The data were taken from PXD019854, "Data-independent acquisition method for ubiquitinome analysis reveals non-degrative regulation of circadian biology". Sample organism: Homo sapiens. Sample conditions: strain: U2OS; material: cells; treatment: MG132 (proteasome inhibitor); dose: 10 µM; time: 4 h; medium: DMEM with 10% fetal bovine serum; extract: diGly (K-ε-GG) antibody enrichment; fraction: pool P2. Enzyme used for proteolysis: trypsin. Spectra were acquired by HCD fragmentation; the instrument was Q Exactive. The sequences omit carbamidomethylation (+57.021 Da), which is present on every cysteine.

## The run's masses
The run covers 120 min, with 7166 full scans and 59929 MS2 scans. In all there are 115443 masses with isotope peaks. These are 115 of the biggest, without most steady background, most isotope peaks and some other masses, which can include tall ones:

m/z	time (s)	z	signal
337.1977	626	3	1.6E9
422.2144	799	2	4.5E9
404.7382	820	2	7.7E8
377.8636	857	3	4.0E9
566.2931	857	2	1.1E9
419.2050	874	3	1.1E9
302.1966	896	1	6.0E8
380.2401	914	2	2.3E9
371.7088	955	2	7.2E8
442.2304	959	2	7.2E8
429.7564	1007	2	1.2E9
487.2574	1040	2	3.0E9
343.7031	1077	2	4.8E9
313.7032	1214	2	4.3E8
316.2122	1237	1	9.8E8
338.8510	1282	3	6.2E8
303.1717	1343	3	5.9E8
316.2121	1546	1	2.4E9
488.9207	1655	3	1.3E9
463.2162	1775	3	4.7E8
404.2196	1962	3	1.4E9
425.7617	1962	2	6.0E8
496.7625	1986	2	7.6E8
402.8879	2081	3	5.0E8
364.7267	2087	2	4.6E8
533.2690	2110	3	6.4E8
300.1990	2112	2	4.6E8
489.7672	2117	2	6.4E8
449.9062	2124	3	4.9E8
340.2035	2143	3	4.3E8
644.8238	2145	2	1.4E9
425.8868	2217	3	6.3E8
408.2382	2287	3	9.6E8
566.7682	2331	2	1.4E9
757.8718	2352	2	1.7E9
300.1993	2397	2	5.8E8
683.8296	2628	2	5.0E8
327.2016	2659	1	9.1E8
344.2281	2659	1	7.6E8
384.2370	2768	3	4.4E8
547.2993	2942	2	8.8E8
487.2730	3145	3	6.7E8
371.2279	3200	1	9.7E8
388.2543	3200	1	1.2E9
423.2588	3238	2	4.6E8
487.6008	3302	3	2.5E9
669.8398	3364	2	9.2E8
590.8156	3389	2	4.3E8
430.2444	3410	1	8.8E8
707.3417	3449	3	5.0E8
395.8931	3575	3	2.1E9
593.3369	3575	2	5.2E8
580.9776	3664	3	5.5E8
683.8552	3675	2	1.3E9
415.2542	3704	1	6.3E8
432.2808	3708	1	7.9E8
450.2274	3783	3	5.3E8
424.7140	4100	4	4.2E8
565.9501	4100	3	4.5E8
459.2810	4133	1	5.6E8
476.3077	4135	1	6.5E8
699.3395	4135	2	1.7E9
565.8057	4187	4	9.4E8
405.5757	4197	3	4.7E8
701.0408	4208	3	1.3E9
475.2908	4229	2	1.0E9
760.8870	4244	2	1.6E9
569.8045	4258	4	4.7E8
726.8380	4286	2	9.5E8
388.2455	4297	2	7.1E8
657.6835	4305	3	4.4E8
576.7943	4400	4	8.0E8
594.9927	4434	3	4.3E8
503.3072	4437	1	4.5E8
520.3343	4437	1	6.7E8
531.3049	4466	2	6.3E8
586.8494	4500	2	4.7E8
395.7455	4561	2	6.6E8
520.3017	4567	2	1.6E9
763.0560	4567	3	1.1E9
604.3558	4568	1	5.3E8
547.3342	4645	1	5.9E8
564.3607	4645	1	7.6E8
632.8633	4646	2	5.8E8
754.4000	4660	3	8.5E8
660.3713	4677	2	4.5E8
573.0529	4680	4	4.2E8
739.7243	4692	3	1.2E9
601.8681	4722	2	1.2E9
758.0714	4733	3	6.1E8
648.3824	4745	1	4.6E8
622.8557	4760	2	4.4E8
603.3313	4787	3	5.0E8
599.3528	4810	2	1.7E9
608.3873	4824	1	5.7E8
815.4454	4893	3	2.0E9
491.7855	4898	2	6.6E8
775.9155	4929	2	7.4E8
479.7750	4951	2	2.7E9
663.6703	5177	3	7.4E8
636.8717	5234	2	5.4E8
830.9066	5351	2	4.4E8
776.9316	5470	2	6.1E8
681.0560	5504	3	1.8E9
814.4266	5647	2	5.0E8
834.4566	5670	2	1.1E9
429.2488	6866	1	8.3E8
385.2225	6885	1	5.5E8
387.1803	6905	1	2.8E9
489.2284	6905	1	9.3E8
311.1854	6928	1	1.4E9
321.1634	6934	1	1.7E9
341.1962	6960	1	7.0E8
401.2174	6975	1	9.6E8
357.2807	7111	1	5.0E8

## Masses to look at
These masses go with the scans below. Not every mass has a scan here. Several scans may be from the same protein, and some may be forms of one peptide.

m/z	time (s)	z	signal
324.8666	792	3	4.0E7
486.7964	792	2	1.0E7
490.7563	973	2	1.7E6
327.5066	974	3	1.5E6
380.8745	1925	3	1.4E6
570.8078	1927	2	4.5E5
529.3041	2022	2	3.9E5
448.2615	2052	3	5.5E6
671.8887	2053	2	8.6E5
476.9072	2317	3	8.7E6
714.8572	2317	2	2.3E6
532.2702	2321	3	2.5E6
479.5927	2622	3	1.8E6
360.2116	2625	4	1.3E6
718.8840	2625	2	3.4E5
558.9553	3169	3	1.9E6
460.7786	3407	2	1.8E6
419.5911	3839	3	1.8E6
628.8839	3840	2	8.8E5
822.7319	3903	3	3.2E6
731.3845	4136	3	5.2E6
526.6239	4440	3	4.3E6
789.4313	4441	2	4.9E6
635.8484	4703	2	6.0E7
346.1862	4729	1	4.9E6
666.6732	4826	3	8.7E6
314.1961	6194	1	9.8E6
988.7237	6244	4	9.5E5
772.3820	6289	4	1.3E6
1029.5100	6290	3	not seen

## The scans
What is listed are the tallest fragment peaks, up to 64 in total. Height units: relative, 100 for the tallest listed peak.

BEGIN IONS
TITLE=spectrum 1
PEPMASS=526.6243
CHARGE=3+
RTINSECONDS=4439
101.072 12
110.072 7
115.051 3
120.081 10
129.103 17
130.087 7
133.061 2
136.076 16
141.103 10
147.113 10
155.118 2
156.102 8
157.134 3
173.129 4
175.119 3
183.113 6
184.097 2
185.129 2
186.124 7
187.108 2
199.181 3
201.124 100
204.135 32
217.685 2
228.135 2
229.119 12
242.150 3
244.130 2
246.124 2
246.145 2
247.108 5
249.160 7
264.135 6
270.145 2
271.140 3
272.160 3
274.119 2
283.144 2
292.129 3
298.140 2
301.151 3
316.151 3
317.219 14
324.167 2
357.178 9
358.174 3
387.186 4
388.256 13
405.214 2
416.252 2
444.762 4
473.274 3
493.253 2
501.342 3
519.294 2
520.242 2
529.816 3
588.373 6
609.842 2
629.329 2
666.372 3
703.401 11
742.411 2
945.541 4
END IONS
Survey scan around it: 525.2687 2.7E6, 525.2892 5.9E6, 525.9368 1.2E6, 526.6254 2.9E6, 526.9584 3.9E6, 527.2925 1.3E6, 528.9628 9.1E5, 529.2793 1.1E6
Possible sequences: {"DIQYLK(gg)DSLALGK": "firm"}
Matched peaks: 147.11 = y(1) +K, 204.14 = y(2) +G, 317.22 = y(3) +L, 388.26 = y(4) +A, 501.34 = y(5) +L, 588.37 = y(6) +S, 703.40 = y(7) +D, 945.54 = y(8) +K(gg), 473.27 = y(8) 2+, 529.82 = y(9) 2+ +L, 229.12 = b(2) +DI, 357.18 = b(3) +Q, 520.24 = b(4) +Y, 129.10 = y(1)-H2O, 130.09 = y(1)-NH3, 186.12 = y(2)-H2O, 187.11 = y(2)-NH3, 666.37 = y(11)-H2O 2+, 201.12 = a(2), 157.13 = int(LA-CO), 185.13 = int(LA), 242.15 = int(IQ), 264.14 = int(QY-CO), 272.16 = int(SLA), 292.13 = int(QY), 298.14 = int(DSL-H2O), 316.15 = int(DSL), 358.17 = int(K(gg)D), 387.19 = int(DSLA), 405.21 = int(IQY), 519.29 = int(YLK(gg)), 101.07 = Imm-Q, 136.08 = Imm-Y

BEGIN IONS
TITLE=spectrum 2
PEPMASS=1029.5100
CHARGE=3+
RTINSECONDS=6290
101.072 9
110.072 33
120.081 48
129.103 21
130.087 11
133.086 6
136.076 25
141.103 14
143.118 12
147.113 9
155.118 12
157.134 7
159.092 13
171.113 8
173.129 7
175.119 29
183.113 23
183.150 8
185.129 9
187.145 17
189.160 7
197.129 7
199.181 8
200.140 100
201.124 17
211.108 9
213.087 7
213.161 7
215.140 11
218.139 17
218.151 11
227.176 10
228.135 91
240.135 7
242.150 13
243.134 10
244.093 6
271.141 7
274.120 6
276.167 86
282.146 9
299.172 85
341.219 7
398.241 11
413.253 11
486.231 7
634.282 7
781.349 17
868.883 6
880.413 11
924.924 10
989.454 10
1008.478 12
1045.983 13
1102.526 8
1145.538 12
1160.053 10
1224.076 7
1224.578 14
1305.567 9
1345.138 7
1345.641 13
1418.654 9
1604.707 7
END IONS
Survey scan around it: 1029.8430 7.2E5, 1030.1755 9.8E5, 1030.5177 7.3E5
Possible sequences: {"NIAVK(gg)ENLIELMADICHQVFNEDTR": "firm"}
Matched peaks: 175.12 = y(1) +R, 276.17 = y(2) +T, 634.28 = y(5) +NED, 781.35 = y(6) +F, 880.41 = y(7) +V, 1008.48 = y(8) +Q, 1145.54 = y(9) +H, 1305.57 = y(10) +C, 1418.65 = y(11) +I, 1604.71 = y(13) +AD, 924.92 = y(15) 2+ +LM, 989.45 = y(16) 2+ +E, 1045.98 = y(17) 2+ +I, 1102.53 = y(18) 2+ +L, 1224.08 = y(20) 2+ +EN, 1345.14 = y(21) 2+ +K(gg), 228.14 = b(2) +NI, 299.17 = b(3) +A, 398.24 = b(4) +V, 211.11 = b(2)-NH3, 282.15 = b(3)-NH3, 200.14 = a(2), 143.12 = int(AV-CO), 157.13 = int(IA-CO), 171.11 = int(AV), 185.13 = int(IA), 199.18 = int(LI-CO), 215.14 = int(IE-CO), 227.18 = int(LI), 243.13 = int(IE), 244.09 = int(EN), 341.22 = int(NLI), 413.25 = int(AVK(gg)), 486.23 = int(K(gg)EN), 101.07 = Imm-Q, 110.07 = Imm-H, 120.08 = Imm-F, 1224.58 = y(20) 2+ M+1, 1345.64 = y(21) 2+ M+1

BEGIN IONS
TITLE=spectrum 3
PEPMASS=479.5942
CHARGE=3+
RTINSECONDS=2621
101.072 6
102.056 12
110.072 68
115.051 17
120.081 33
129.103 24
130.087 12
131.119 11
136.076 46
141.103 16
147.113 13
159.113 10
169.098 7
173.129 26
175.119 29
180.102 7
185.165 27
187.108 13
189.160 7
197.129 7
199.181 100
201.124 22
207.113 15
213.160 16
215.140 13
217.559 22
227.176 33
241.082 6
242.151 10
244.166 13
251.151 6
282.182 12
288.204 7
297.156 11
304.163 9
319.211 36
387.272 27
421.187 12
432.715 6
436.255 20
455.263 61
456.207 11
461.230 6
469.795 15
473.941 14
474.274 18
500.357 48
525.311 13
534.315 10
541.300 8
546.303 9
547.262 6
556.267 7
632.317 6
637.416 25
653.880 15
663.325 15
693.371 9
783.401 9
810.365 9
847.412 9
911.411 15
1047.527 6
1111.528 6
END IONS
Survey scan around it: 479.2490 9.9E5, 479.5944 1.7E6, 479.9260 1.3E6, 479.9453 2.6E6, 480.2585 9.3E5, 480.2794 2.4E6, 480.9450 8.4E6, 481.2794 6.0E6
Possible sequences: {"ILVSLTM(ox)K(gg)NCK": "firm"}
Matched peaks: 147.11 = y(1) +K, 421.19 = y(3) +NC, 663.33 = y(4) +K(gg), 810.37 = y(5) +M(ox), 911.41 = y(6) +T, 456.21 = y(6) 2+, 1111.53 = y(8) +SL, 556.27 = y(8) 2+, 227.18 = b(2) +IL, 129.10 = y(1)-H2O, 130.09 = y(1)-NH3, 847.41 = y(6)-CH4SO, 1047.53 = y(8)-CH4SO, 547.26 = y(8)-H2O 2+, 199.18 = a(2)

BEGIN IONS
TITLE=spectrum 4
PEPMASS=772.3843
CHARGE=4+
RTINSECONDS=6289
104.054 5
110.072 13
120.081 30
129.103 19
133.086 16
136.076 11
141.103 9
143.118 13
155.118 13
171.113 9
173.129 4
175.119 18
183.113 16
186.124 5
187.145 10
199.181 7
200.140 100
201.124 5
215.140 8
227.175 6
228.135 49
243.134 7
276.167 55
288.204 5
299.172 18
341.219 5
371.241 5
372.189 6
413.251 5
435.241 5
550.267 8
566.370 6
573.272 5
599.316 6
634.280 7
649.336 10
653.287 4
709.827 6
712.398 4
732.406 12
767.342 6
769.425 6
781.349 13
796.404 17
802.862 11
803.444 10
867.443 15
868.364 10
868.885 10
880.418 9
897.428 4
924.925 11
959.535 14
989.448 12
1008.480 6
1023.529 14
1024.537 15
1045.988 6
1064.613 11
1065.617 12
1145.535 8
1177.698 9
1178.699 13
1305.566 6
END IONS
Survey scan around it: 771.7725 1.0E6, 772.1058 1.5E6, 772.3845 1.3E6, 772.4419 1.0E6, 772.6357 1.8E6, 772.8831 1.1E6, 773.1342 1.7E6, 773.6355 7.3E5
Same neutral mass as scan 2, in a different charge state and at about the same time. Shared peaks include that scan's y(6), y(7), y(8), y(9), y(10), y(15) 2+, y(16) 2+ and y(17) 2+.
Possible sequences: {"NIAVK(gg)ENLIELMADICHQVFNEDTR": "firm"}
Matched peaks: 175.12 = y(1) +R, 276.17 = y(2) +T, 634.28 = y(5) +NED, 781.35 = y(6) +F, 880.42 = y(7) +V, 1008.48 = y(8) +Q, 1145.54 = y(9) +H, 573.27 = y(9) 2+, 1305.57 = y(10) +C, 653.29 = y(10) 2+, 709.83 = y(11) 2+ +I, 767.34 = y(12) 2+ +D, 802.86 = y(13) 2+ +A, 924.93 = y(15) 2+ +LM, 989.45 = y(16) 2+ +E, 1045.99 = y(17) 2+ +I, 228.14 = b(2) +NI, 299.17 = b(3) +A, 769.43 = b(6) +VK(gg)E, 200.14 = a(2), 143.12 = int(AV-CO), 171.11 = int(AV), 199.18 = int(LI-CO), 215.14 = int(IE-CO), 227.18 = int(LI), 243.13 = int(IE), 341.22 = int(NLI), 372.19 = int(K(gg)E), 413.25 = int(AVK(gg)), 599.32 = int(K(gg)ENL), 104.05 = Imm-M, 110.07 = Imm-H, 120.08 = Imm-F
Likely interfering peptide: KPNLILNVDGLIGVAFVDM(ox)LR/3 at m/z 771.77, with 288.20 = y(2), 435.24 = y(3), 550.27 = y(4), 566.37 = b(5), 649.34 = y(5), 796.40 = y(6), 867.44 = y(7), 1023.53 = y(9), 1064.61 = b(10), 1177.70 = b(11)

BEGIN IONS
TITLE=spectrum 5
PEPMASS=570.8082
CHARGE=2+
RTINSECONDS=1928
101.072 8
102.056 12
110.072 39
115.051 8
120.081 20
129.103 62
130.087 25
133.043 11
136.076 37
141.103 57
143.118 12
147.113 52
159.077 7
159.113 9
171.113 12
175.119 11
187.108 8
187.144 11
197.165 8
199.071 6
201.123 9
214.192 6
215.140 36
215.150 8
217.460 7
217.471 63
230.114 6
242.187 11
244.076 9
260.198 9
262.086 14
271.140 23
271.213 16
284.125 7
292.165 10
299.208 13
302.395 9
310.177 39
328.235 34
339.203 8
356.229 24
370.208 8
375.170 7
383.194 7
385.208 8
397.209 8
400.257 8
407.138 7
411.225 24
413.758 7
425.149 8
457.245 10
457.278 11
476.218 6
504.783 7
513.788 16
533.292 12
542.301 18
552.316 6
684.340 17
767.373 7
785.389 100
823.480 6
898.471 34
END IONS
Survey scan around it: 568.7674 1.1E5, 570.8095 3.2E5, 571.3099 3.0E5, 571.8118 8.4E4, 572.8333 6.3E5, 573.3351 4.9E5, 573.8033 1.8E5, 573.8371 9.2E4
Possible sequences: {"K(gg)LTICTYK": "firm"}
Matched peaks: 147.11 = y(1) +K, 310.18 = y(2) +Y, 411.23 = y(3) +T, 684.34 = y(5) +IC, 785.39 = y(6) +T, 898.47 = y(7) +L, 356.23 = b(2) +K(gg)L, 457.28 = b(3) +T, 129.10 = y(1)-H2O, 130.09 = y(1)-NH3, 292.17 = y(2)-H2O, 767.37 = y(6)-H2O, 339.20 = b(2)-NH3, 215.15 = a(1), 328.24 = a(2), 375.17 = int(TIC), 407.14 = int(CTY-H2O), 425.15 = int(CTY), 476.22 = int(TICT), 133.04 = Imm-C(cam), 136.08 = Imm-Y

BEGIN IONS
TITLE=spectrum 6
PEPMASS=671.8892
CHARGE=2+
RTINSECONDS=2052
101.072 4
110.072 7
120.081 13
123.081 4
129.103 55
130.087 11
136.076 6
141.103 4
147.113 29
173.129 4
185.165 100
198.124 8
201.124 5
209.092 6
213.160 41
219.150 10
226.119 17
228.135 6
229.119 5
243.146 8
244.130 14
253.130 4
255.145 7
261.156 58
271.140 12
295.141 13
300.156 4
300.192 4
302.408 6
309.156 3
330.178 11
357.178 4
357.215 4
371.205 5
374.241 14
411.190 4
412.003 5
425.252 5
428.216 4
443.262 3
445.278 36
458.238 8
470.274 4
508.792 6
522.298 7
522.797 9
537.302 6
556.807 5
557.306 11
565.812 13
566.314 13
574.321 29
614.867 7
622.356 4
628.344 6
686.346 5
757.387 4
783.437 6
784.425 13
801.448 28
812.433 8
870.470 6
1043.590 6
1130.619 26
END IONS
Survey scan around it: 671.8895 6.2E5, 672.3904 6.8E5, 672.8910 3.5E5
Possible sequences: {"VLSK(gg)QVEALNK": "firm"}
Matched peaks: 147.11 = y(1) +K, 261.16 = y(2) +N, 374.24 = y(3) +L, 445.28 = y(4) +A, 574.32 = y(5) +E, 801.45 = y(7) +QV, 1043.59 = y(8) +K(gg), 522.30 = y(8) 2+, 1130.62 = y(9) +S, 565.81 = y(9) 2+, 622.36 = y(10) 2+ +L, 213.16 = b(2) +VL, 300.19 = b(3) +S, 129.10 = y(1)-H2O, 130.09 = y(1)-NH3, 243.15 = y(2)-H2O, 244.13 = y(2)-NH3, 357.22 = y(3)-NH3, 783.44 = y(7)-H2O, 784.43 = y(7)-NH3, 556.81 = y(9)-H2O 2+, 185.17 = a(2), 173.13 = int(LS-CO), 201.12 = int(LS), 228.14 = int(QV), 229.12 = int(VE), 300.16 = int(VEA), 330.18 = int(SK(gg)), 357.18 = int(QVE), 371.21 = int(K(gg)Q), 425.25 = int(LSK(gg)-H2O), 428.22 = int(QVEA), 443.26 = int(LSK(gg)), 458.24 = int(SK(gg)Q), 470.27 = int(K(gg)QV), 557.31 = int(SK(gg)QV), 101.07 = Imm-Q, 522.80 = y(8) 2+ M+1, 566.31 = y(9) 2+ M+1

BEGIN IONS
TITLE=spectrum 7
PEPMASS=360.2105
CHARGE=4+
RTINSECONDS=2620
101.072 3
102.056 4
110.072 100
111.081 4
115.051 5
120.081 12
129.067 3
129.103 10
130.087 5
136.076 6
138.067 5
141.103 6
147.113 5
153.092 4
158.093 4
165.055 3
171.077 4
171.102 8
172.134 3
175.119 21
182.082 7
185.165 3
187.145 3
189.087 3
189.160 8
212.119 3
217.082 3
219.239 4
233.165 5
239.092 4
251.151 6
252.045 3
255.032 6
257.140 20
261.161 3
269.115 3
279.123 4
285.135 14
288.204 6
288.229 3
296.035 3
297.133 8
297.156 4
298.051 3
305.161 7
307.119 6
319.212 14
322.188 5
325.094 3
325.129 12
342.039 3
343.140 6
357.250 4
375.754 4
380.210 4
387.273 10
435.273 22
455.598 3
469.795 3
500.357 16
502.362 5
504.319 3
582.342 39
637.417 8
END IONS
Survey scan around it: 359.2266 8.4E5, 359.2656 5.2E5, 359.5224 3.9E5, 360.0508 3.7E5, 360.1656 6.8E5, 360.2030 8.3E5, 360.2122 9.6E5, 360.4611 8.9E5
Possible sequences: not identified

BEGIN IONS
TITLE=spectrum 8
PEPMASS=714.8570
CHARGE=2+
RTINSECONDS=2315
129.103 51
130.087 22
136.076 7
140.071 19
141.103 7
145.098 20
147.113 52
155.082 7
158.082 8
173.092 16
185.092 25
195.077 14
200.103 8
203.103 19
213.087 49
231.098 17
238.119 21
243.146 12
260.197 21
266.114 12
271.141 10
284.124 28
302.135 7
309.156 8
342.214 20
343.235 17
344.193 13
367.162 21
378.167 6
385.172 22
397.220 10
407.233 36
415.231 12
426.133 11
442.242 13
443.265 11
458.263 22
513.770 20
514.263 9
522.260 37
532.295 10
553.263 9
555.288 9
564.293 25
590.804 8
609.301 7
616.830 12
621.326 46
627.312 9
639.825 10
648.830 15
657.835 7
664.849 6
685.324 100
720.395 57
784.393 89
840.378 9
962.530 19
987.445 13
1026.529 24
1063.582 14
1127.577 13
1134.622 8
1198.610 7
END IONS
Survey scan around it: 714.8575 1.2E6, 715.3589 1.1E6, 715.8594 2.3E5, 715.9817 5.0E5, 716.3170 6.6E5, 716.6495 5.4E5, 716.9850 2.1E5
Possible sequences: {"ETATK(gg)VYDM(ox)LK": "firm"}
Matched peaks: 147.11 = y(1) +K, 260.20 = y(2) +L, 407.23 = y(3) +M(ox), 522.26 = y(4) +D, 685.32 = y(5) +Y, 784.39 = y(6) +V, 1026.53 = y(7) +K(gg), 513.77 = y(7) 2+, 1127.58 = y(8) +T, 564.29 = y(8) 2+, 1198.61 = y(9) +A, 231.10 = b(2) +ET, 302.14 = b(3) +A, 129.10 = y(1)-H2O, 130.09 = y(1)-NH3, 343.24 = y(3)-CH4SO, 458.26 = y(4)-CH4SO, 621.33 = y(5)-CH4SO, 720.40 = y(6)-CH4SO, 962.53 = y(7)-CH4SO, 1063.58 = y(8)-CH4SO, 532.30 = y(8)-CH4SO 2+, 555.29 = y(8)-H2O 2+, 1134.62 = y(9)-CH4SO, 590.80 = y(9)-H2O 2+, 213.09 = b(2)-H2O, 284.12 = b(3)-H2O, 385.17 = b(4)-H2O, 627.31 = b(5)-H2O, 203.10 = a(2), 145.10 = int(TA-CO), 155.08 = int(TA-H2O), 173.09 = int(TA), 342.21 = int(K(gg)V), 344.19 = int(TK(gg)), 378.17 = int(VYD), 397.22 = int(ATK(gg)-H2O), 415.23 = int(ATK(gg)), 426.13 = int(YDM(ox)), 443.27 = int(TK(gg)V), 136.08 = Imm-Y

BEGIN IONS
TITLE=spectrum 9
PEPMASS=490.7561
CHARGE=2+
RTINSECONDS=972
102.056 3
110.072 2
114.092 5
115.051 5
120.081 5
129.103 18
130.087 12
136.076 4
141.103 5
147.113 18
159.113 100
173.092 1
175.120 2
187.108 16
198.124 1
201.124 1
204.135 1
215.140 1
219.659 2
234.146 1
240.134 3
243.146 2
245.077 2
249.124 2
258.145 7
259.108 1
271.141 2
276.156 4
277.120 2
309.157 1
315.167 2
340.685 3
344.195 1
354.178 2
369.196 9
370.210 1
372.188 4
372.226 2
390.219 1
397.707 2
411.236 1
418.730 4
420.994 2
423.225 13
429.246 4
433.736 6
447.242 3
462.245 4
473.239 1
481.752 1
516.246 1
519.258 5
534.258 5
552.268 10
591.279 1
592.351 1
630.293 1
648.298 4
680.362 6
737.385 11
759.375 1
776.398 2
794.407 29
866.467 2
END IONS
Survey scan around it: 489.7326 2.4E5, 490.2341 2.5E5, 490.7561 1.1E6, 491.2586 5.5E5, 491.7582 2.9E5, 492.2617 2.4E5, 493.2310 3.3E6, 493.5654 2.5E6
Possible sequences: {"SVK(gg)EFEK": "firm"}
Matched peaks: 147.11 = y(1) +K, 276.16 = y(2) +E, 423.23 = y(3) +F, 552.27 = y(4) +E, 794.41 = y(5) +K(gg), 397.71 = y(5) 2+, 447.24 = y(6) 2+ +V, 187.11 = b(2) +SV, 429.25 = b(3) +K(gg), 129.10 = y(1)-H2O, 130.09 = y(1)-NH3, 258.15 = y(2)-H2O, 534.26 = y(4)-H2O, 776.40 = y(5)-H2O, 411.24 = b(3)-H2O, 159.11 = a(2), 481.75 = parent-H2O 2+, 249.12 = int(EF-CO), 259.11 = int(EF-H2O), 277.12 = int(EF), 344.20 = int(K(gg)E-CO), 354.18 = int(K(gg)E-H2O), 372.19 = int(K(gg)E), 519.26 = int(K(gg)EF), 648.30 = int(K(gg)EFE), 102.06 = Imm-E, 120.08 = Imm-F

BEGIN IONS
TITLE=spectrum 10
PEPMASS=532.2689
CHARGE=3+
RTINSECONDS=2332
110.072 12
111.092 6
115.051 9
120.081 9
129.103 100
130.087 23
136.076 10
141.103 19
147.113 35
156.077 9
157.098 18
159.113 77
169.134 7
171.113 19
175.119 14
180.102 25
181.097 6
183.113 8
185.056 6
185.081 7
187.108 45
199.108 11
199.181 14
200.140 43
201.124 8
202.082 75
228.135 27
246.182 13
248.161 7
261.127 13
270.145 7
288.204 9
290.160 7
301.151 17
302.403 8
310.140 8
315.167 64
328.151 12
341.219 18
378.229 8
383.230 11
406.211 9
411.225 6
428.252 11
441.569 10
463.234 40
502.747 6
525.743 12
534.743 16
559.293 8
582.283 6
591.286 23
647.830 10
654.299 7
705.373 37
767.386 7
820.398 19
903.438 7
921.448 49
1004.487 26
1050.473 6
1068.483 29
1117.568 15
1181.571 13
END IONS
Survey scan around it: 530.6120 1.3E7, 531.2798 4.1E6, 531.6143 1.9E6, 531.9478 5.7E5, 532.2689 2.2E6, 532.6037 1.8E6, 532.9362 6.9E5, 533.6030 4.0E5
Possible sequences: {"VSNLLM(ox)TDK(gg)GCVK": "firm"}
Matched peaks: 147.11 = y(1) +K, 246.18 = y(2) +V, 406.21 = y(3) +C, 463.23 = y(4) +G, 705.37 = y(5) +K(gg), 820.40 = y(6) +D, 921.45 = y(7) +T, 1068.48 = y(8) +M(ox), 534.74 = y(8) 2+, 1181.57 = y(9) +L, 591.29 = y(9) 2+, 647.83 = y(10) 2+ +L, 187.11 = b(2) +VS, 301.15 = b(3) +N, 129.10 = y(1)-H2O, 130.09 = y(1)-NH3, 903.44 = y(7)-H2O, 1004.49 = y(8)-CH4SO, 1050.47 = y(8)-H2O, 502.75 = y(8)-CH4SO 2+, 525.74 = y(8)-H2O 2+, 1117.57 = y(9)-CH4SO, 582.28 = y(9)-H2O 2+, 159.11 = a(2), 200.14 = int(NL-CO), 202.08 = int(SN), 228.14 = int(NL), 261.13 = int(LM(ox)), 315.17 = int(SNL), 341.22 = int(NLL), 428.25 = int(SNLL)

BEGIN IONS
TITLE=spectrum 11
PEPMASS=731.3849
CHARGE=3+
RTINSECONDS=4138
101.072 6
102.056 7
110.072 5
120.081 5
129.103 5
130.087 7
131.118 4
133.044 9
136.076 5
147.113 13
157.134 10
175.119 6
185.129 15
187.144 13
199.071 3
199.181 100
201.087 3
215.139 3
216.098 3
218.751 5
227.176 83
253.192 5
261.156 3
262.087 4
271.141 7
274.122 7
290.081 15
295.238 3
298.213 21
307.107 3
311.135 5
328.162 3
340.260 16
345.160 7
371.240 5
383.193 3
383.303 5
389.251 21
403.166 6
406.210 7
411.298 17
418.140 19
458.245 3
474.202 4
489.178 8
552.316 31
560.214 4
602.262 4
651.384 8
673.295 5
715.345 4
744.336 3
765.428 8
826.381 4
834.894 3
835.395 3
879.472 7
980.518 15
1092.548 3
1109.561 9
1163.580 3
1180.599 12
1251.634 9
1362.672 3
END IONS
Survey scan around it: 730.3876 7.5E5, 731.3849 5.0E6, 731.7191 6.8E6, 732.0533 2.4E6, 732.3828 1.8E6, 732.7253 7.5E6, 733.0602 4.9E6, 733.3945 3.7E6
Possible sequences: {"ILLAICEQAAETNNVYK(gg)K": "firm"}
Matched peaks: 147.11 = y(1) +K, 389.25 = y(2) +K(gg), 552.32 = y(3) +Y, 651.38 = y(4) +V, 765.43 = y(5) +N, 879.47 = y(6) +N, 980.52 = y(7) +T, 1109.56 = y(8) +E, 1180.60 = y(9) +A, 1251.63 = y(10) +A, 834.89 = y(13) 2+ +CEQ, 227.18 = b(2) +IL, 340.26 = b(3) +L, 411.30 = b(4) +A, 129.10 = y(1)-H2O, 130.09 = y(1)-NH3, 371.24 = y(2)-H2O, 1163.58 = y(9)-NH3, 1362.67 = y(11)-NH3, 826.38 = y(13)-NH3 2+, 199.18 = a(2), 383.30 = a(4), 157.13 = int(LA-CO), 185.13 = int(LA), 201.09 = int(AE), 216.10 = int(TN), 262.09 = int(CE-CO), 271.14 = int(QAA), 274.12 = int(IC), 290.08 = int(CE), 298.21 = int(LLA), 328.16 = int(NNV), 345.16 = int(AIC), 403.17 = int(ICE), 406.21 = int(YK(gg)), 418.14 = int(CEQ), 458.25 = int(LAIC), 474.20 = int(AICE), 489.18 = int(CEQA), 101.07 = Imm-Q, 102.06 = Imm-E, 133.04 = Imm-C(cam), 136.08 = Imm-Y, 835.40 = y(13) 2+ M+1

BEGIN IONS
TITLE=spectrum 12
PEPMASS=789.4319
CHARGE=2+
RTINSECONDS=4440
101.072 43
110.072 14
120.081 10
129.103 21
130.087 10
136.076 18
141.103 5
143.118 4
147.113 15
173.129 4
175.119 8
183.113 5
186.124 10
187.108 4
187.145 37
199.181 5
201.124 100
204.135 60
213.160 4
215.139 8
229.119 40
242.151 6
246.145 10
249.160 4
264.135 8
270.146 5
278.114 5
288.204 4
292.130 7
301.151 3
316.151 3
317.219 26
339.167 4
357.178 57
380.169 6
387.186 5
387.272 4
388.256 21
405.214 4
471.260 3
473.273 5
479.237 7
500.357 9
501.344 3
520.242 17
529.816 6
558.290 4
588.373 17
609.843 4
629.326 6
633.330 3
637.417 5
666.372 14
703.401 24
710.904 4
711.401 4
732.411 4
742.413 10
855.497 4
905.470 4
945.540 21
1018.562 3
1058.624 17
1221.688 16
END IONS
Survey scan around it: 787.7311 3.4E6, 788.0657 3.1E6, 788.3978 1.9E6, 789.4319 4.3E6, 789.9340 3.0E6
Same neutral mass as scan 1, at another charge and at about the same time. Shared peaks include scan 1's y(3), y(4), y(5), y(6), y(7), y(8), y(8) 2+ and y(9) 2+.
Possible sequences: {"DIQYLK(gg)DSLALGK": "firm"}
Matched peaks: 147.11 = y(1) +K, 204.14 = y(2) +G, 317.22 = y(3) +L, 388.26 = y(4) +A, 501.34 = y(5) +L, 588.37 = y(6) +S, 703.40 = y(7) +D, 945.54 = y(8) +K(gg), 473.27 = y(8) 2+, 1058.62 = y(9) +L, 529.82 = y(9) 2+, 1221.69 = y(10) +Y, 229.12 = b(2) +DI, 357.18 = b(3) +Q, 520.24 = b(4) +Y, 633.33 = b(5) +L, 129.10 = y(1)-H2O, 130.09 = y(1)-NH3, 186.12 = y(2)-H2O, 187.11 = y(2)-NH3, 666.37 = y(11)-H2O 2+, 339.17 = b(3)-H2O, 201.12 = a(2), 242.15 = int(IQ), 264.14 = int(QY-CO), 292.13 = int(QY), 316.15 = int(DSL), 387.19 = int(DSLA), 405.21 = int(IQY), 471.26 = int(LK(gg)D), 558.29 = int(LK(gg)DS), 101.07 = Imm-Q, 136.08 = Imm-Y

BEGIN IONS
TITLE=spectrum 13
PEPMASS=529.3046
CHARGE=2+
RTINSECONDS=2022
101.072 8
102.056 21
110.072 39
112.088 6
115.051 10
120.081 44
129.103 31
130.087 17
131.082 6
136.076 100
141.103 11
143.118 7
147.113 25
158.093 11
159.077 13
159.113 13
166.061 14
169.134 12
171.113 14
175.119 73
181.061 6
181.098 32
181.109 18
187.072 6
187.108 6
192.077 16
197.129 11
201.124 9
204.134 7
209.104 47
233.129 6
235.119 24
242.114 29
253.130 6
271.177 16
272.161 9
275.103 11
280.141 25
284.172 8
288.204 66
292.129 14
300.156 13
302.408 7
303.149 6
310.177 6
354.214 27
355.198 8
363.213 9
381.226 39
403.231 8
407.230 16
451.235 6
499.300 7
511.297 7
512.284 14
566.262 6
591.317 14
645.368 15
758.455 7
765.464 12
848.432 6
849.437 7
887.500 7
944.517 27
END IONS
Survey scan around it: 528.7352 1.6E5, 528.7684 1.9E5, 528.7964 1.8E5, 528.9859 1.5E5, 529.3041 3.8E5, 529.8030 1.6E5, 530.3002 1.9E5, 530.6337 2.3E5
Possible sequences: {"LEGLK(gg)DLR": "fair", "LGELK(gg)DLR": "speculative"}
Matched peaks, taking the likeliest candidate: 175.12 = y(1) +R, 288.20 = y(2) +L, 403.23 = y(3) +D, 645.37 = y(4) +K(gg), 758.46 = y(5) +L, 944.52 = y(7) +EG, 300.16 = b(3) +LEG, 158.09 = y(1)-NH3, 271.18 = y(2)-NH3, 272.16 = a(3), 102.06 = Imm-E, 112.09 = Imm-R-NH3
Likely interfering peptide: AHAWPSPYK/2 at m/z 528.77, with 147.11 = y(1), 209.10 = b(2), 280.14 = b(3), 310.18 = y(2), 407.23 = y(3), 591.32 = y(5), 848.43 = y(7)

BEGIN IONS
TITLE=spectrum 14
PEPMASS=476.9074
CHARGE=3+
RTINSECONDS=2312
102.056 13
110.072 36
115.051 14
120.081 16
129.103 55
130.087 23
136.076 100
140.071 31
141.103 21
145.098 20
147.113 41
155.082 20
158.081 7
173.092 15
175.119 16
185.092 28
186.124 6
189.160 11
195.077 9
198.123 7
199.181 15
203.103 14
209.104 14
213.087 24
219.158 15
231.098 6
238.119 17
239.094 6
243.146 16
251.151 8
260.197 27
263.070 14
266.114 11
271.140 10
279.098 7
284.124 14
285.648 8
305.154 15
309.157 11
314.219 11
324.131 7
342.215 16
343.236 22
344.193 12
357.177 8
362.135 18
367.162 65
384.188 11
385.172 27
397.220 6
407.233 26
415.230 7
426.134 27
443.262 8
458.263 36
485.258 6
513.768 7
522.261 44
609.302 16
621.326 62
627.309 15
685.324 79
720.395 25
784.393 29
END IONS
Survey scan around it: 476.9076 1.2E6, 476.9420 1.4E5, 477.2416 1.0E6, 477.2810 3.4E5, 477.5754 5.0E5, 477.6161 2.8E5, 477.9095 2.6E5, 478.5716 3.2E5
The same neutral mass as scan 8, in a different charge state and at about the same time. Shared peaks include scan 8's b(2), y(1), y(2), y(3), y(4), y(5), y(6) and y(7) 2+.
Possible sequences: {"ETATK(gg)VYDM(ox)LK": "firm"}
Matched peaks: 147.11 = y(1) +K, 260.20 = y(2) +L, 407.23 = y(3) +M(ox), 522.26 = y(4) +D, 685.32 = y(5) +Y, 784.39 = y(6) +V, 513.77 = y(7) 2+ +K(gg), 231.10 = b(2) +ET, 129.10 = y(1)-H2O, 130.09 = y(1)-NH3, 343.24 = y(3)-CH4SO, 458.26 = y(4)-CH4SO, 621.33 = y(5)-CH4SO, 720.40 = y(6)-CH4SO, 384.19 = y(6)-NH3 2+, 213.09 = b(2)-H2O, 284.12 = b(3)-H2O, 385.17 = b(4)-H2O, 627.31 = b(5)-H2O, 102.06 = a(1), 203.10 = a(2), 397.22 = int(ATK(gg)-H2O), 415.23 = int(ATK(gg)), 426.13 = int(YDM(ox)), 443.26 = int(TK(gg)V), 136.08 = Imm-Y

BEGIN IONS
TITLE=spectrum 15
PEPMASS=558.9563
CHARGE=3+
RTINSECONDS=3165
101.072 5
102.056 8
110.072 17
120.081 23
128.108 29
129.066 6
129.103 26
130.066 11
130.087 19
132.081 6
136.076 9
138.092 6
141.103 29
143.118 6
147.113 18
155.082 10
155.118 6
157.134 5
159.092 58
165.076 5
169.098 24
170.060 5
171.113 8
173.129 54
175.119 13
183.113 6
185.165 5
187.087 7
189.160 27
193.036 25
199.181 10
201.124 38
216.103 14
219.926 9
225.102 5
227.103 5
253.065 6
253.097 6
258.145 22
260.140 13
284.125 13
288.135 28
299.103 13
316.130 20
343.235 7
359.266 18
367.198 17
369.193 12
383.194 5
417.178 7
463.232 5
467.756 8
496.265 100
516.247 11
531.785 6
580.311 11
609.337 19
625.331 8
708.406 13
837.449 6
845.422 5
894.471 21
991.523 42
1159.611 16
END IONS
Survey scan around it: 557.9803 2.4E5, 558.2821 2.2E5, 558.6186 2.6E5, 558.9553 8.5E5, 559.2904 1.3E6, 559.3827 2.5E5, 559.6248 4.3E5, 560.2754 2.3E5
Possible sequences: {"VTWEPAPGEVK(gg)GYK": "firm"}
Matched peaks: 147.11 = y(1) +K, 367.20 = y(3) +GY, 609.34 = y(4) +K(gg), 708.41 = y(5) +V, 837.45 = y(6) +E, 894.47 = y(7) +G, 991.52 = y(8) +P, 496.27 = y(8) 2+, 531.79 = y(9) 2+ +A, 1159.61 = y(10) +P, 580.31 = y(10) 2+, 201.12 = b(2) +VT, 516.25 = b(4) +WE, 129.10 = y(1)-H2O, 130.09 = y(1)-NH3, 183.11 = b(2)-H2O, 369.19 = b(3)-H2O, 173.13 = a(2), 141.10 = int(PA-CO), 155.08 = int(PG), 169.10 = int(PA), 227.10 = int(EP), 260.14 = int(TW-CO), 284.13 = int(PGE), 288.14 = int(TW), 316.13 = int(WE), 383.19 = int(PGEV), 417.18 = int(TWE), 463.23 = int(K(gg)GY), 625.33 = int(PGEVK(gg)), 102.06 = Imm-E, 136.08 = Imm-Y, 159.09 = Imm-W

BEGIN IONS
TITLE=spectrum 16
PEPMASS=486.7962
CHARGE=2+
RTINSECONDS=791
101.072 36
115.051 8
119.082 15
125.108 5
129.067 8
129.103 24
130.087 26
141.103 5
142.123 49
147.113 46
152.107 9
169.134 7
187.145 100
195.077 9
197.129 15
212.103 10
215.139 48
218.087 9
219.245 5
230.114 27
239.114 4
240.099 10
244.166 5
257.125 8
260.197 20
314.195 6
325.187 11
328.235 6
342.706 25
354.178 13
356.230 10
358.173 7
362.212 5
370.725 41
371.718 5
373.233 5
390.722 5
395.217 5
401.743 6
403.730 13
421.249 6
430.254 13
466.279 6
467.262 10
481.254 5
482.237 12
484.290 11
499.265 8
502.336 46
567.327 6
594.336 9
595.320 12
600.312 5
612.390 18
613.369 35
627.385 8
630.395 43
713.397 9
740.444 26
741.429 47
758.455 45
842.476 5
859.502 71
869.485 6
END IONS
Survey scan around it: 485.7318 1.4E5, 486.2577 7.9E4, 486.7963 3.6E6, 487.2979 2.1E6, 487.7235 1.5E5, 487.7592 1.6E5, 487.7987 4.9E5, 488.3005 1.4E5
Possible sequences: {"ITQQK(gg)IK": "firm"}
Matched peaks: 147.11 = y(1) +K, 260.20 = y(2) +I, 502.34 = y(3) +K(gg), 630.40 = y(4) +Q, 758.46 = y(5) +Q, 859.50 = y(6) +T, 430.25 = y(6) 2+, 215.14 = b(2) +IT, 713.40 = b(5) +QQK(gg), 129.10 = y(1)-H2O, 130.09 = y(1)-NH3, 613.37 = y(4)-NH3, 741.43 = y(5)-NH3, 842.48 = y(6)-NH3, 421.25 = y(6)-H2O 2+, 197.13 = b(2)-H2O, 325.19 = b(3)-H2O, 187.15 = a(2), 212.10 = int(TQ-H2O), 230.11 = int(TQ), 257.13 = int(QQ), 328.24 = int(K(gg)I-CO), 356.23 = int(K(gg)I), 358.17 = int(TQQ), 484.29 = int(QK(gg)I), 499.27 = int(QQK(gg)), 600.31 = int(TQQK(gg)), 101.07 = Imm-Q

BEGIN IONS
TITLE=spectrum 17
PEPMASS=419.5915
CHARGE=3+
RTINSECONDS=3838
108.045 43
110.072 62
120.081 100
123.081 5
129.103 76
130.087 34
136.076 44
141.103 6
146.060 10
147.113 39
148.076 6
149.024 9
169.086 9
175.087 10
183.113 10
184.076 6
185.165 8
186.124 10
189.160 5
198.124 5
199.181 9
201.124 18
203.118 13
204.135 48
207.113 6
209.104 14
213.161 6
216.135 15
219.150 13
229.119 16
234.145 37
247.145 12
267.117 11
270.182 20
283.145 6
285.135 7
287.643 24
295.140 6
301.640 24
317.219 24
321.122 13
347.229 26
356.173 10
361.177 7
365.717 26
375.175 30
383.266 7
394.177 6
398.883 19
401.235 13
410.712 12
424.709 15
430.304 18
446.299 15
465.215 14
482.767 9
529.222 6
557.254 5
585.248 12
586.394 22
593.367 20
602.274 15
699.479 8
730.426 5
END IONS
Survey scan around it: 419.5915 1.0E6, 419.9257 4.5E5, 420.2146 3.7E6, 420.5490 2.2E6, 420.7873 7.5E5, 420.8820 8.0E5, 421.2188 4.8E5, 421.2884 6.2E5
Possible sequences: {"LDSK(gg)IGVLIGK": "firm"}
Matched peaks: 147.11 = y(1) +K, 204.14 = y(2) +G, 317.22 = y(3) +I, 430.30 = y(4) +L, 586.39 = y(6) +GV, 699.48 = y(7) +I, 229.12 = b(2) +LD, 129.10 = y(1)-H2O, 130.09 = y(1)-NH3, 186.12 = y(2)-H2O, 201.12 = a(2)
Likely interfering peptide: M(ox)FYAHFVLSK/3 at m/z 420.21, with 234.15 = y(2), 347.23 = y(3), 446.30 = y(4), 593.37 = y(5), 730.43 = y(6)

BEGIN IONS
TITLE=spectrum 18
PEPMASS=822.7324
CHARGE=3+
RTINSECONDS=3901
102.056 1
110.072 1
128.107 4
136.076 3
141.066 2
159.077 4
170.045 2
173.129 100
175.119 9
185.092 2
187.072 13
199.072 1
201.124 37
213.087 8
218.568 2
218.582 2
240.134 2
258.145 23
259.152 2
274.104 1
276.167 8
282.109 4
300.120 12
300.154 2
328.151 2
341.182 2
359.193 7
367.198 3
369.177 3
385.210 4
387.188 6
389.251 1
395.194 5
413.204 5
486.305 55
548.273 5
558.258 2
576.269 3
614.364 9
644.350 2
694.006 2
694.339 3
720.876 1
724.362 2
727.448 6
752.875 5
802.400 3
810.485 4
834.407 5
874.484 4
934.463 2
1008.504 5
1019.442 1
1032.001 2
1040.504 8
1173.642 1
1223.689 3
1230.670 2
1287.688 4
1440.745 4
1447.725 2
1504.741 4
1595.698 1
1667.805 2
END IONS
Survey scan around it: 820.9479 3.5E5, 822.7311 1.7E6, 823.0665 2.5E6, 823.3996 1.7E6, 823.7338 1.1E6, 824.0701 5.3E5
Possible sequences: {"SIGEPDSLYGCGGGK(gg)M(ox)LQPITR": "firm"}
Matched peaks: 175.12 = y(1) +R, 276.17 = y(2) +T, 389.25 = y(3) +I, 486.31 = y(4) +P, 614.36 = y(5) +Q, 727.45 = y(6) +L, 874.48 = y(7) +M(ox), 1173.64 = y(9) +GK(gg), 1230.67 = y(10) +G, 1287.69 = y(11) +G, 644.35 = y(11) 2+, 1447.73 = y(12) +C, 724.36 = y(12) 2+, 1504.74 = y(13) +G, 752.88 = y(13) 2+, 1667.81 = y(14) +Y, 834.41 = y(14) 2+, 934.46 = y(16) 2+ +SL, 1040.50 = y(18) 2+ +PD, 201.12 = b(2) +SI, 258.15 = b(3) +G, 387.19 = b(4) +E, 810.49 = y(7)-CH4SO, 1223.69 = y(11)-CH4SO, 1440.75 = y(13)-CH4SO, 720.88 = y(13)-CH4SO 2+, 1008.50 = y(18)-CH4SO 2+, 240.13 = b(3)-H2O, 369.18 = b(4)-H2O, 173.13 = a(2), 359.19 = a(4), 159.08 = int(GE-CO), 185.09 = int(PD-CO), 187.07 = int(GE), 213.09 = int(PD), 282.11 = int(PDS-H2O), 300.12 = int(PDS), 300.15 = int(IGE), 413.20 = int(PDSL), 576.27 = int(PDSLY), 102.06 = Imm-E, 136.08 = Imm-Y

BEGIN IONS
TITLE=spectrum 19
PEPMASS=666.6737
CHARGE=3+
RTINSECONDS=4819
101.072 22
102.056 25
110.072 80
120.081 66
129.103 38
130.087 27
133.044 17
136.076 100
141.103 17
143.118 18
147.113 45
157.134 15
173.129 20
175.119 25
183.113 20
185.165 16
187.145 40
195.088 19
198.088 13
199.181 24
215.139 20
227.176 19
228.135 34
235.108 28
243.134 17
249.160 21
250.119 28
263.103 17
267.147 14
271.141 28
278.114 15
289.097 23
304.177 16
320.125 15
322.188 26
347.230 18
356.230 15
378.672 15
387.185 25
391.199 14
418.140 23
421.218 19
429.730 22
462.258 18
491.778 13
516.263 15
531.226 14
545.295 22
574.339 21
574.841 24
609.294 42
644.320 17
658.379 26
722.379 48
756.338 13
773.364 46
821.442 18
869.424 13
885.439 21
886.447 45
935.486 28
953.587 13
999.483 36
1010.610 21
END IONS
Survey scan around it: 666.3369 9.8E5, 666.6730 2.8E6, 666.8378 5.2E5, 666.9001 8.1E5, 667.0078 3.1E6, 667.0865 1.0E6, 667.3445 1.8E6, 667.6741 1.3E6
Possible sequences: {"LK(gg)CQELLNYIM(ox)DTVK": "firm"}
Matched peaks: 147.11 = y(1) +K, 347.23 = y(3) +TV, 462.26 = y(4) +D, 609.29 = y(5) +M(ox), 722.38 = y(6) +I, 885.44 = y(7) +Y, 999.48 = y(8) +N, 356.23 = b(2) +LK(gg), 516.26 = b(3) +C, 644.32 = b(4) +Q, 773.36 = b(5) +E, 387.19 = b(5) 2+, 886.45 = b(6) +L, 129.10 = y(1)-H2O, 130.09 = y(1)-NH3, 545.30 = y(5)-CH4SO, 658.38 = y(6)-CH4SO, 821.44 = y(7)-CH4SO, 935.49 = y(8)-CH4SO, 250.12 = b(3)-NH3 2+, 756.34 = b(5)-NH3, 378.67 = b(5)-NH3 2+, 869.42 = b(6)-NH3, 391.20 = int(LNY), 418.14 = int(CQE), 531.23 = int(CQEL), 101.07 = Imm-Q, 102.06 = Imm-E, 133.04 = Imm-C(cam), 136.08 = Imm-Y

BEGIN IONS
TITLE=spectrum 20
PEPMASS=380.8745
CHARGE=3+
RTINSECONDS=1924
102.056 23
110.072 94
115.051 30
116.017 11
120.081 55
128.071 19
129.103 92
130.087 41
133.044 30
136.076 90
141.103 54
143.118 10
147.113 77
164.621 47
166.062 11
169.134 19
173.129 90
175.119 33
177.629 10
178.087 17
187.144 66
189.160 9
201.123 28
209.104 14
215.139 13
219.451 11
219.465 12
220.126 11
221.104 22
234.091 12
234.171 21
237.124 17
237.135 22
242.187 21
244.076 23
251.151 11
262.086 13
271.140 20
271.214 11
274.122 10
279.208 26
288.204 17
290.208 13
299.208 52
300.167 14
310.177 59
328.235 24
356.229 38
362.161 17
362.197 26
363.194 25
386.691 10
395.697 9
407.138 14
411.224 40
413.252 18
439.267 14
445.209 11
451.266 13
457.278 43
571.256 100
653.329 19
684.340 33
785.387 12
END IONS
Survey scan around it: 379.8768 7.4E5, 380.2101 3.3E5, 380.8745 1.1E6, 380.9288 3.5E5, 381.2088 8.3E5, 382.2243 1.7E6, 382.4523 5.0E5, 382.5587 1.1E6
Same neutral mass as scan 5, at another charge and at about the same time. Shared peaks include scan 5's b(2), b(3), y(1), y(2), y(3), y(5) and y(6).
Possible sequences: {"K(gg)LTICTYK": "firm"}
Matched peaks: 147.11 = y(1) +K, 310.18 = y(2) +Y, 411.22 = y(3) +T, 571.26 = y(4) +C, 684.34 = y(5) +I, 785.39 = y(6) +T, 356.23 = b(2) +K(gg)L, 457.28 = b(3) +T, 129.10 = y(1)-H2O, 130.09 = y(1)-NH3, 439.27 = b(3)-H2O, 328.24 = a(2), 133.04 = Imm-C(cam), 136.08 = Imm-Y

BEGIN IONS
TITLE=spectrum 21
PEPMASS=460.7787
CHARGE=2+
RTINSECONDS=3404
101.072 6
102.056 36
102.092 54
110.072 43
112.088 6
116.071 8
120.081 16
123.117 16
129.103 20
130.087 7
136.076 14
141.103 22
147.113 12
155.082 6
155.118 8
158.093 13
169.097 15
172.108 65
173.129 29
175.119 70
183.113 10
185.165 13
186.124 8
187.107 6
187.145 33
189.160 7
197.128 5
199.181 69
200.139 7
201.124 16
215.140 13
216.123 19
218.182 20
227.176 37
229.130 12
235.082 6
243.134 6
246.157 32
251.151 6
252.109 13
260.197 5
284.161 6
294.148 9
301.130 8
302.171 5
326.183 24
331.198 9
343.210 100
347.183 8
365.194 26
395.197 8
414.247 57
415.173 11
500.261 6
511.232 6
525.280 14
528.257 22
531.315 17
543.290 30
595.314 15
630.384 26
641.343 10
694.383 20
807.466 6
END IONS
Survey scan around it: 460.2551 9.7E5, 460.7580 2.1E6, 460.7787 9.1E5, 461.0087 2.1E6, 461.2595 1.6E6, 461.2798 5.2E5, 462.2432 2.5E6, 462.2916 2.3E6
Compared with scan 3, this peptide measures about 516.22 Da lighter. The peaks in common include that scan's b(2) and y(1). Shifted by that mass: scan 3's y(5) to 294.15 (y(2) here), y(6) to 395.20 (y(3) here), y(8) to 595.31 (y(5) here).
Possible sequences: {"ILVSLTM(ox)K": "good"}
Matched peaks: 147.11 = y(1) +K, 294.15 = y(2) +M(ox), 395.20 = y(3) +T, 595.31 = y(5) +SL, 694.38 = y(6) +V, 807.47 = y(7) +L, 227.18 = b(2) +IL, 129.10 = y(1)-H2O, 130.09 = y(1)-NH3, 331.20 = y(3)-CH4SO, 531.32 = y(5)-CH4SO, 630.38 = y(6)-CH4SO, 199.18 = a(2)

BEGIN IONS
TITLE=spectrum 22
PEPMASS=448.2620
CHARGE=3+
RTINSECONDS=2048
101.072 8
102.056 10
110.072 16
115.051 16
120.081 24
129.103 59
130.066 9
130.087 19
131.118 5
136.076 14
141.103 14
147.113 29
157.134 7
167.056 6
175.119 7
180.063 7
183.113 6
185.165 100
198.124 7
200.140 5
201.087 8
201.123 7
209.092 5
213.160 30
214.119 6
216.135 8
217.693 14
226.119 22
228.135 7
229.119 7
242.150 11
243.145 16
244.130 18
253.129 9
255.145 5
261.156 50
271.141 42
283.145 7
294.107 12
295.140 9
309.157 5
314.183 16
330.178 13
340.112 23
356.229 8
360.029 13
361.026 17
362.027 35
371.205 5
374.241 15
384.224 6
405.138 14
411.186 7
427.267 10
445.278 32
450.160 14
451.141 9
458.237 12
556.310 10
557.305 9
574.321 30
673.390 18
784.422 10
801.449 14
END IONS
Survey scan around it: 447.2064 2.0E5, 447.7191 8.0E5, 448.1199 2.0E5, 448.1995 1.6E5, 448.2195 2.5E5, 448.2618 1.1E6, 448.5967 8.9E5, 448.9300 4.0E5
The same neutral mass as scan 6, in a different charge state and at about the same time. Recurring here: scan 6's b(2), y(1), y(2), y(3), y(4), y(5) and y(7).
Possible sequences: {"VLSK(gg)QVEALNK": "firm"}
Matched peaks: 147.11 = y(1) +K, 261.16 = y(2) +N, 374.24 = y(3) +L, 445.28 = y(4) +A, 574.32 = y(5) +E, 673.39 = y(6) +V, 801.45 = y(7) +Q, 213.16 = b(2) +VL, 129.10 = y(1)-H2O, 130.09 = y(1)-NH3, 243.15 = y(2)-H2O, 244.13 = y(2)-NH3, 356.23 = y(3)-H2O, 427.27 = y(4)-H2O, 556.31 = y(5)-H2O, 784.42 = y(7)-NH3, 557.31 = y(9)-NH3 2+, 185.17 = a(2), 458.24 = int(SK(gg)Q), 101.07 = Imm-Q, 102.06 = Imm-E

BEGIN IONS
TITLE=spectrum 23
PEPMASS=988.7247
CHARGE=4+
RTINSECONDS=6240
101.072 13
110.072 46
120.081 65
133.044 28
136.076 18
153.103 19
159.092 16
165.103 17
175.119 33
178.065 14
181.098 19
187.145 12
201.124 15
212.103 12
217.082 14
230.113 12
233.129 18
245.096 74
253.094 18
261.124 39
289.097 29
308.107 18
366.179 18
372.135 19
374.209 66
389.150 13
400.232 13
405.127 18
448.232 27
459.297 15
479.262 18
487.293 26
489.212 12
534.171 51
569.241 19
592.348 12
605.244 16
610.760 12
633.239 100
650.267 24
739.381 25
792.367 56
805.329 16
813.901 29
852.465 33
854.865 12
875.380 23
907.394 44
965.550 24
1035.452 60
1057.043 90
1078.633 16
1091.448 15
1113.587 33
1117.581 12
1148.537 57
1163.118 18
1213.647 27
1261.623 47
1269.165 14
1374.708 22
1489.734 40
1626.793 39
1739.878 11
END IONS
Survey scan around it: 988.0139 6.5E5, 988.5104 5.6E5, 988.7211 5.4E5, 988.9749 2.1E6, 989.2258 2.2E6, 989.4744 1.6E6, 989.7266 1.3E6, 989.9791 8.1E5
Possible sequences: {"PM(ox)CEVK(gg)TDFCQTVLPYLIHDILLQDTNESWR": "firm"}
Matched peaks: 175.12 = y(1) +R, 448.23 = y(3) +SW, 792.37 = y(6) +TNE, 907.39 = y(7) +D, 1035.45 = y(8) +Q, 1148.54 = y(9) +L, 1261.62 = y(10) +L, 1374.71 = y(11) +I, 1489.73 = y(12) +D, 1626.79 = y(13) +H, 813.90 = y(13) 2+, 1739.88 = y(14) +I, 1057.04 = y(17) 2+ +PYL, 1113.59 = y(18) 2+ +L, 1163.12 = y(19) 2+ +V, 1213.65 = y(20) 2+ +T, 245.10 = b(2) +PM(ox), 405.13 = b(3) +C, 534.17 = b(4) +E, 633.24 = b(5) +V, 875.38 = b(6) +K(gg), 1091.45 = b(8) +TD, 1269.17 = y(21)-NH3 2+, 181.10 = b(2)-CH4SO, 569.24 = b(5)-CH4SO, 610.76 = b(9)-H2O 2+, 805.33 = b(12)-H2O 2+, 854.87 = b(13)-H2O 2+, 605.24 = a(5), 201.12 = int(TV), 212.10 = int(QT-H2O), 217.08 = int(TD), 230.11 = int(QT), 233.13 = int(PY-CO), 253.09 = int(HD), 261.12 = int(PY), 289.10 = int(CQ), 308.11 = int(FC), 366.18 = int(IHD), 374.21 = int(LPY), 389.15 = int(CEV), 479.26 = int(LIHD), 487.29 = int(LPYL), 489.21 = int(CQTV), 739.38 = int(PYLIHD), 101.07 = Imm-Q, 110.07 = Imm-H, 120.08 = Imm-F, 133.04 = Imm-C(cam), 136.08 = Imm-Y, 159.09 = Imm-W

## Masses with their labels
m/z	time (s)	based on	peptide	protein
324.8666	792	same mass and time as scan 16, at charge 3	ITQQK(gg)IK	ATM
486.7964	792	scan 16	ITQQK(gg)IK	ATM
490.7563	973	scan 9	SVK(gg)EFEK	CDK10
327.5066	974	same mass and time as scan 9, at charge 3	SVK(gg)EFEK	CDK10
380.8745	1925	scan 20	K(gg)LTICTYK	ATM
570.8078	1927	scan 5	K(gg)LTICTYK	ATM
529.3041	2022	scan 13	LEGLK(gg)DLR (uncertain)	ATM, if the peptide is right
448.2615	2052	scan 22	VLSK(gg)QVEALNK	PIK3CB
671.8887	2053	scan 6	VLSK(gg)QVEALNK	PIK3CB
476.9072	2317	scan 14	ETATK(gg)VYDM(ox)LK	ATM
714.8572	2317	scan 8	ETATK(gg)VYDM(ox)LK	ATM
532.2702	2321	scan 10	VSNLLM(ox)TDK(gg)GCVK	CDK10
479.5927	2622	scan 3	ILVSLTM(ox)K(gg)NCK	ATM
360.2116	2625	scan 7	unassigned	-
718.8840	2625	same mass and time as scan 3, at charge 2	ILVSLTM(ox)K(gg)NCK	ATM
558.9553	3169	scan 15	VTWEPAPGEVK(gg)GYK	COL12A1
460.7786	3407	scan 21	ILVSLTM(ox)K	ATM
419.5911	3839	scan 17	LDSK(gg)IGVLIGK	PIK3CB
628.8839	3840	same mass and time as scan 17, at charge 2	LDSK(gg)IGVLIGK	PIK3CB
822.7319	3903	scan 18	SIGEPDSLYGCGGGK(gg)M(ox)LQPITR	ATM
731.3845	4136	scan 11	ILLAICEQAAETNNVYK(gg)K	ATM
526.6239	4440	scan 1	DIQYLK(gg)DSLALGK	PIK3CB (or a close relative)
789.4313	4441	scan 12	DIQYLK(gg)DSLALGK	PIK3CB (or a close relative)
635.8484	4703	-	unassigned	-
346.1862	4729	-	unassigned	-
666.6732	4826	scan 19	LK(gg)CQELLNYIM(ox)DTVK	ATM
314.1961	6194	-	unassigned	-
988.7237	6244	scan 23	PM(ox)CEVK(gg)TDFCQTVLPYLIHDILLQDTNESWR	ATM
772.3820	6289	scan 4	NIAVK(gg)ENLIELMADICHQVFNEDTR	ATM
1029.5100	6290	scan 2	NIAVK(gg)ENLIELMADICHQVFNEDTR	ATM

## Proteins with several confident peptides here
- Scans 1, 6, 12, 17 and 22: 3 peptides of Phosphatidylinositol 4,5-bisphosphate 3-kinase catalytic subunit beta isoform (PIK3CB, P42338). These scans cover residues 122-132, 708-718 and 1020-1032 of its 1070 residues. 1 of the peptides could also come from a close relative.
- Scans 2, 3, 4, 5, 8, 11, 14, 16, 18, 19, 20, 21 and 23: 10 peptides of Serine-protein kinase ATM (ATM, Q13315). These scans cover residues 115-129, 338-362, 611-621, 1313-1323, 1418-1435, 1576-1582, 1829-1859, 2011-2032 and 2749-2756 of its 3056 residues. Scan 13 may belong here too.
- Scans 9 and 10: 2 peptides of Cyclin-dependent kinase 10 (CDK10, Q15131). These scans cover residues 35-41 and 166-178 of its 360 residues.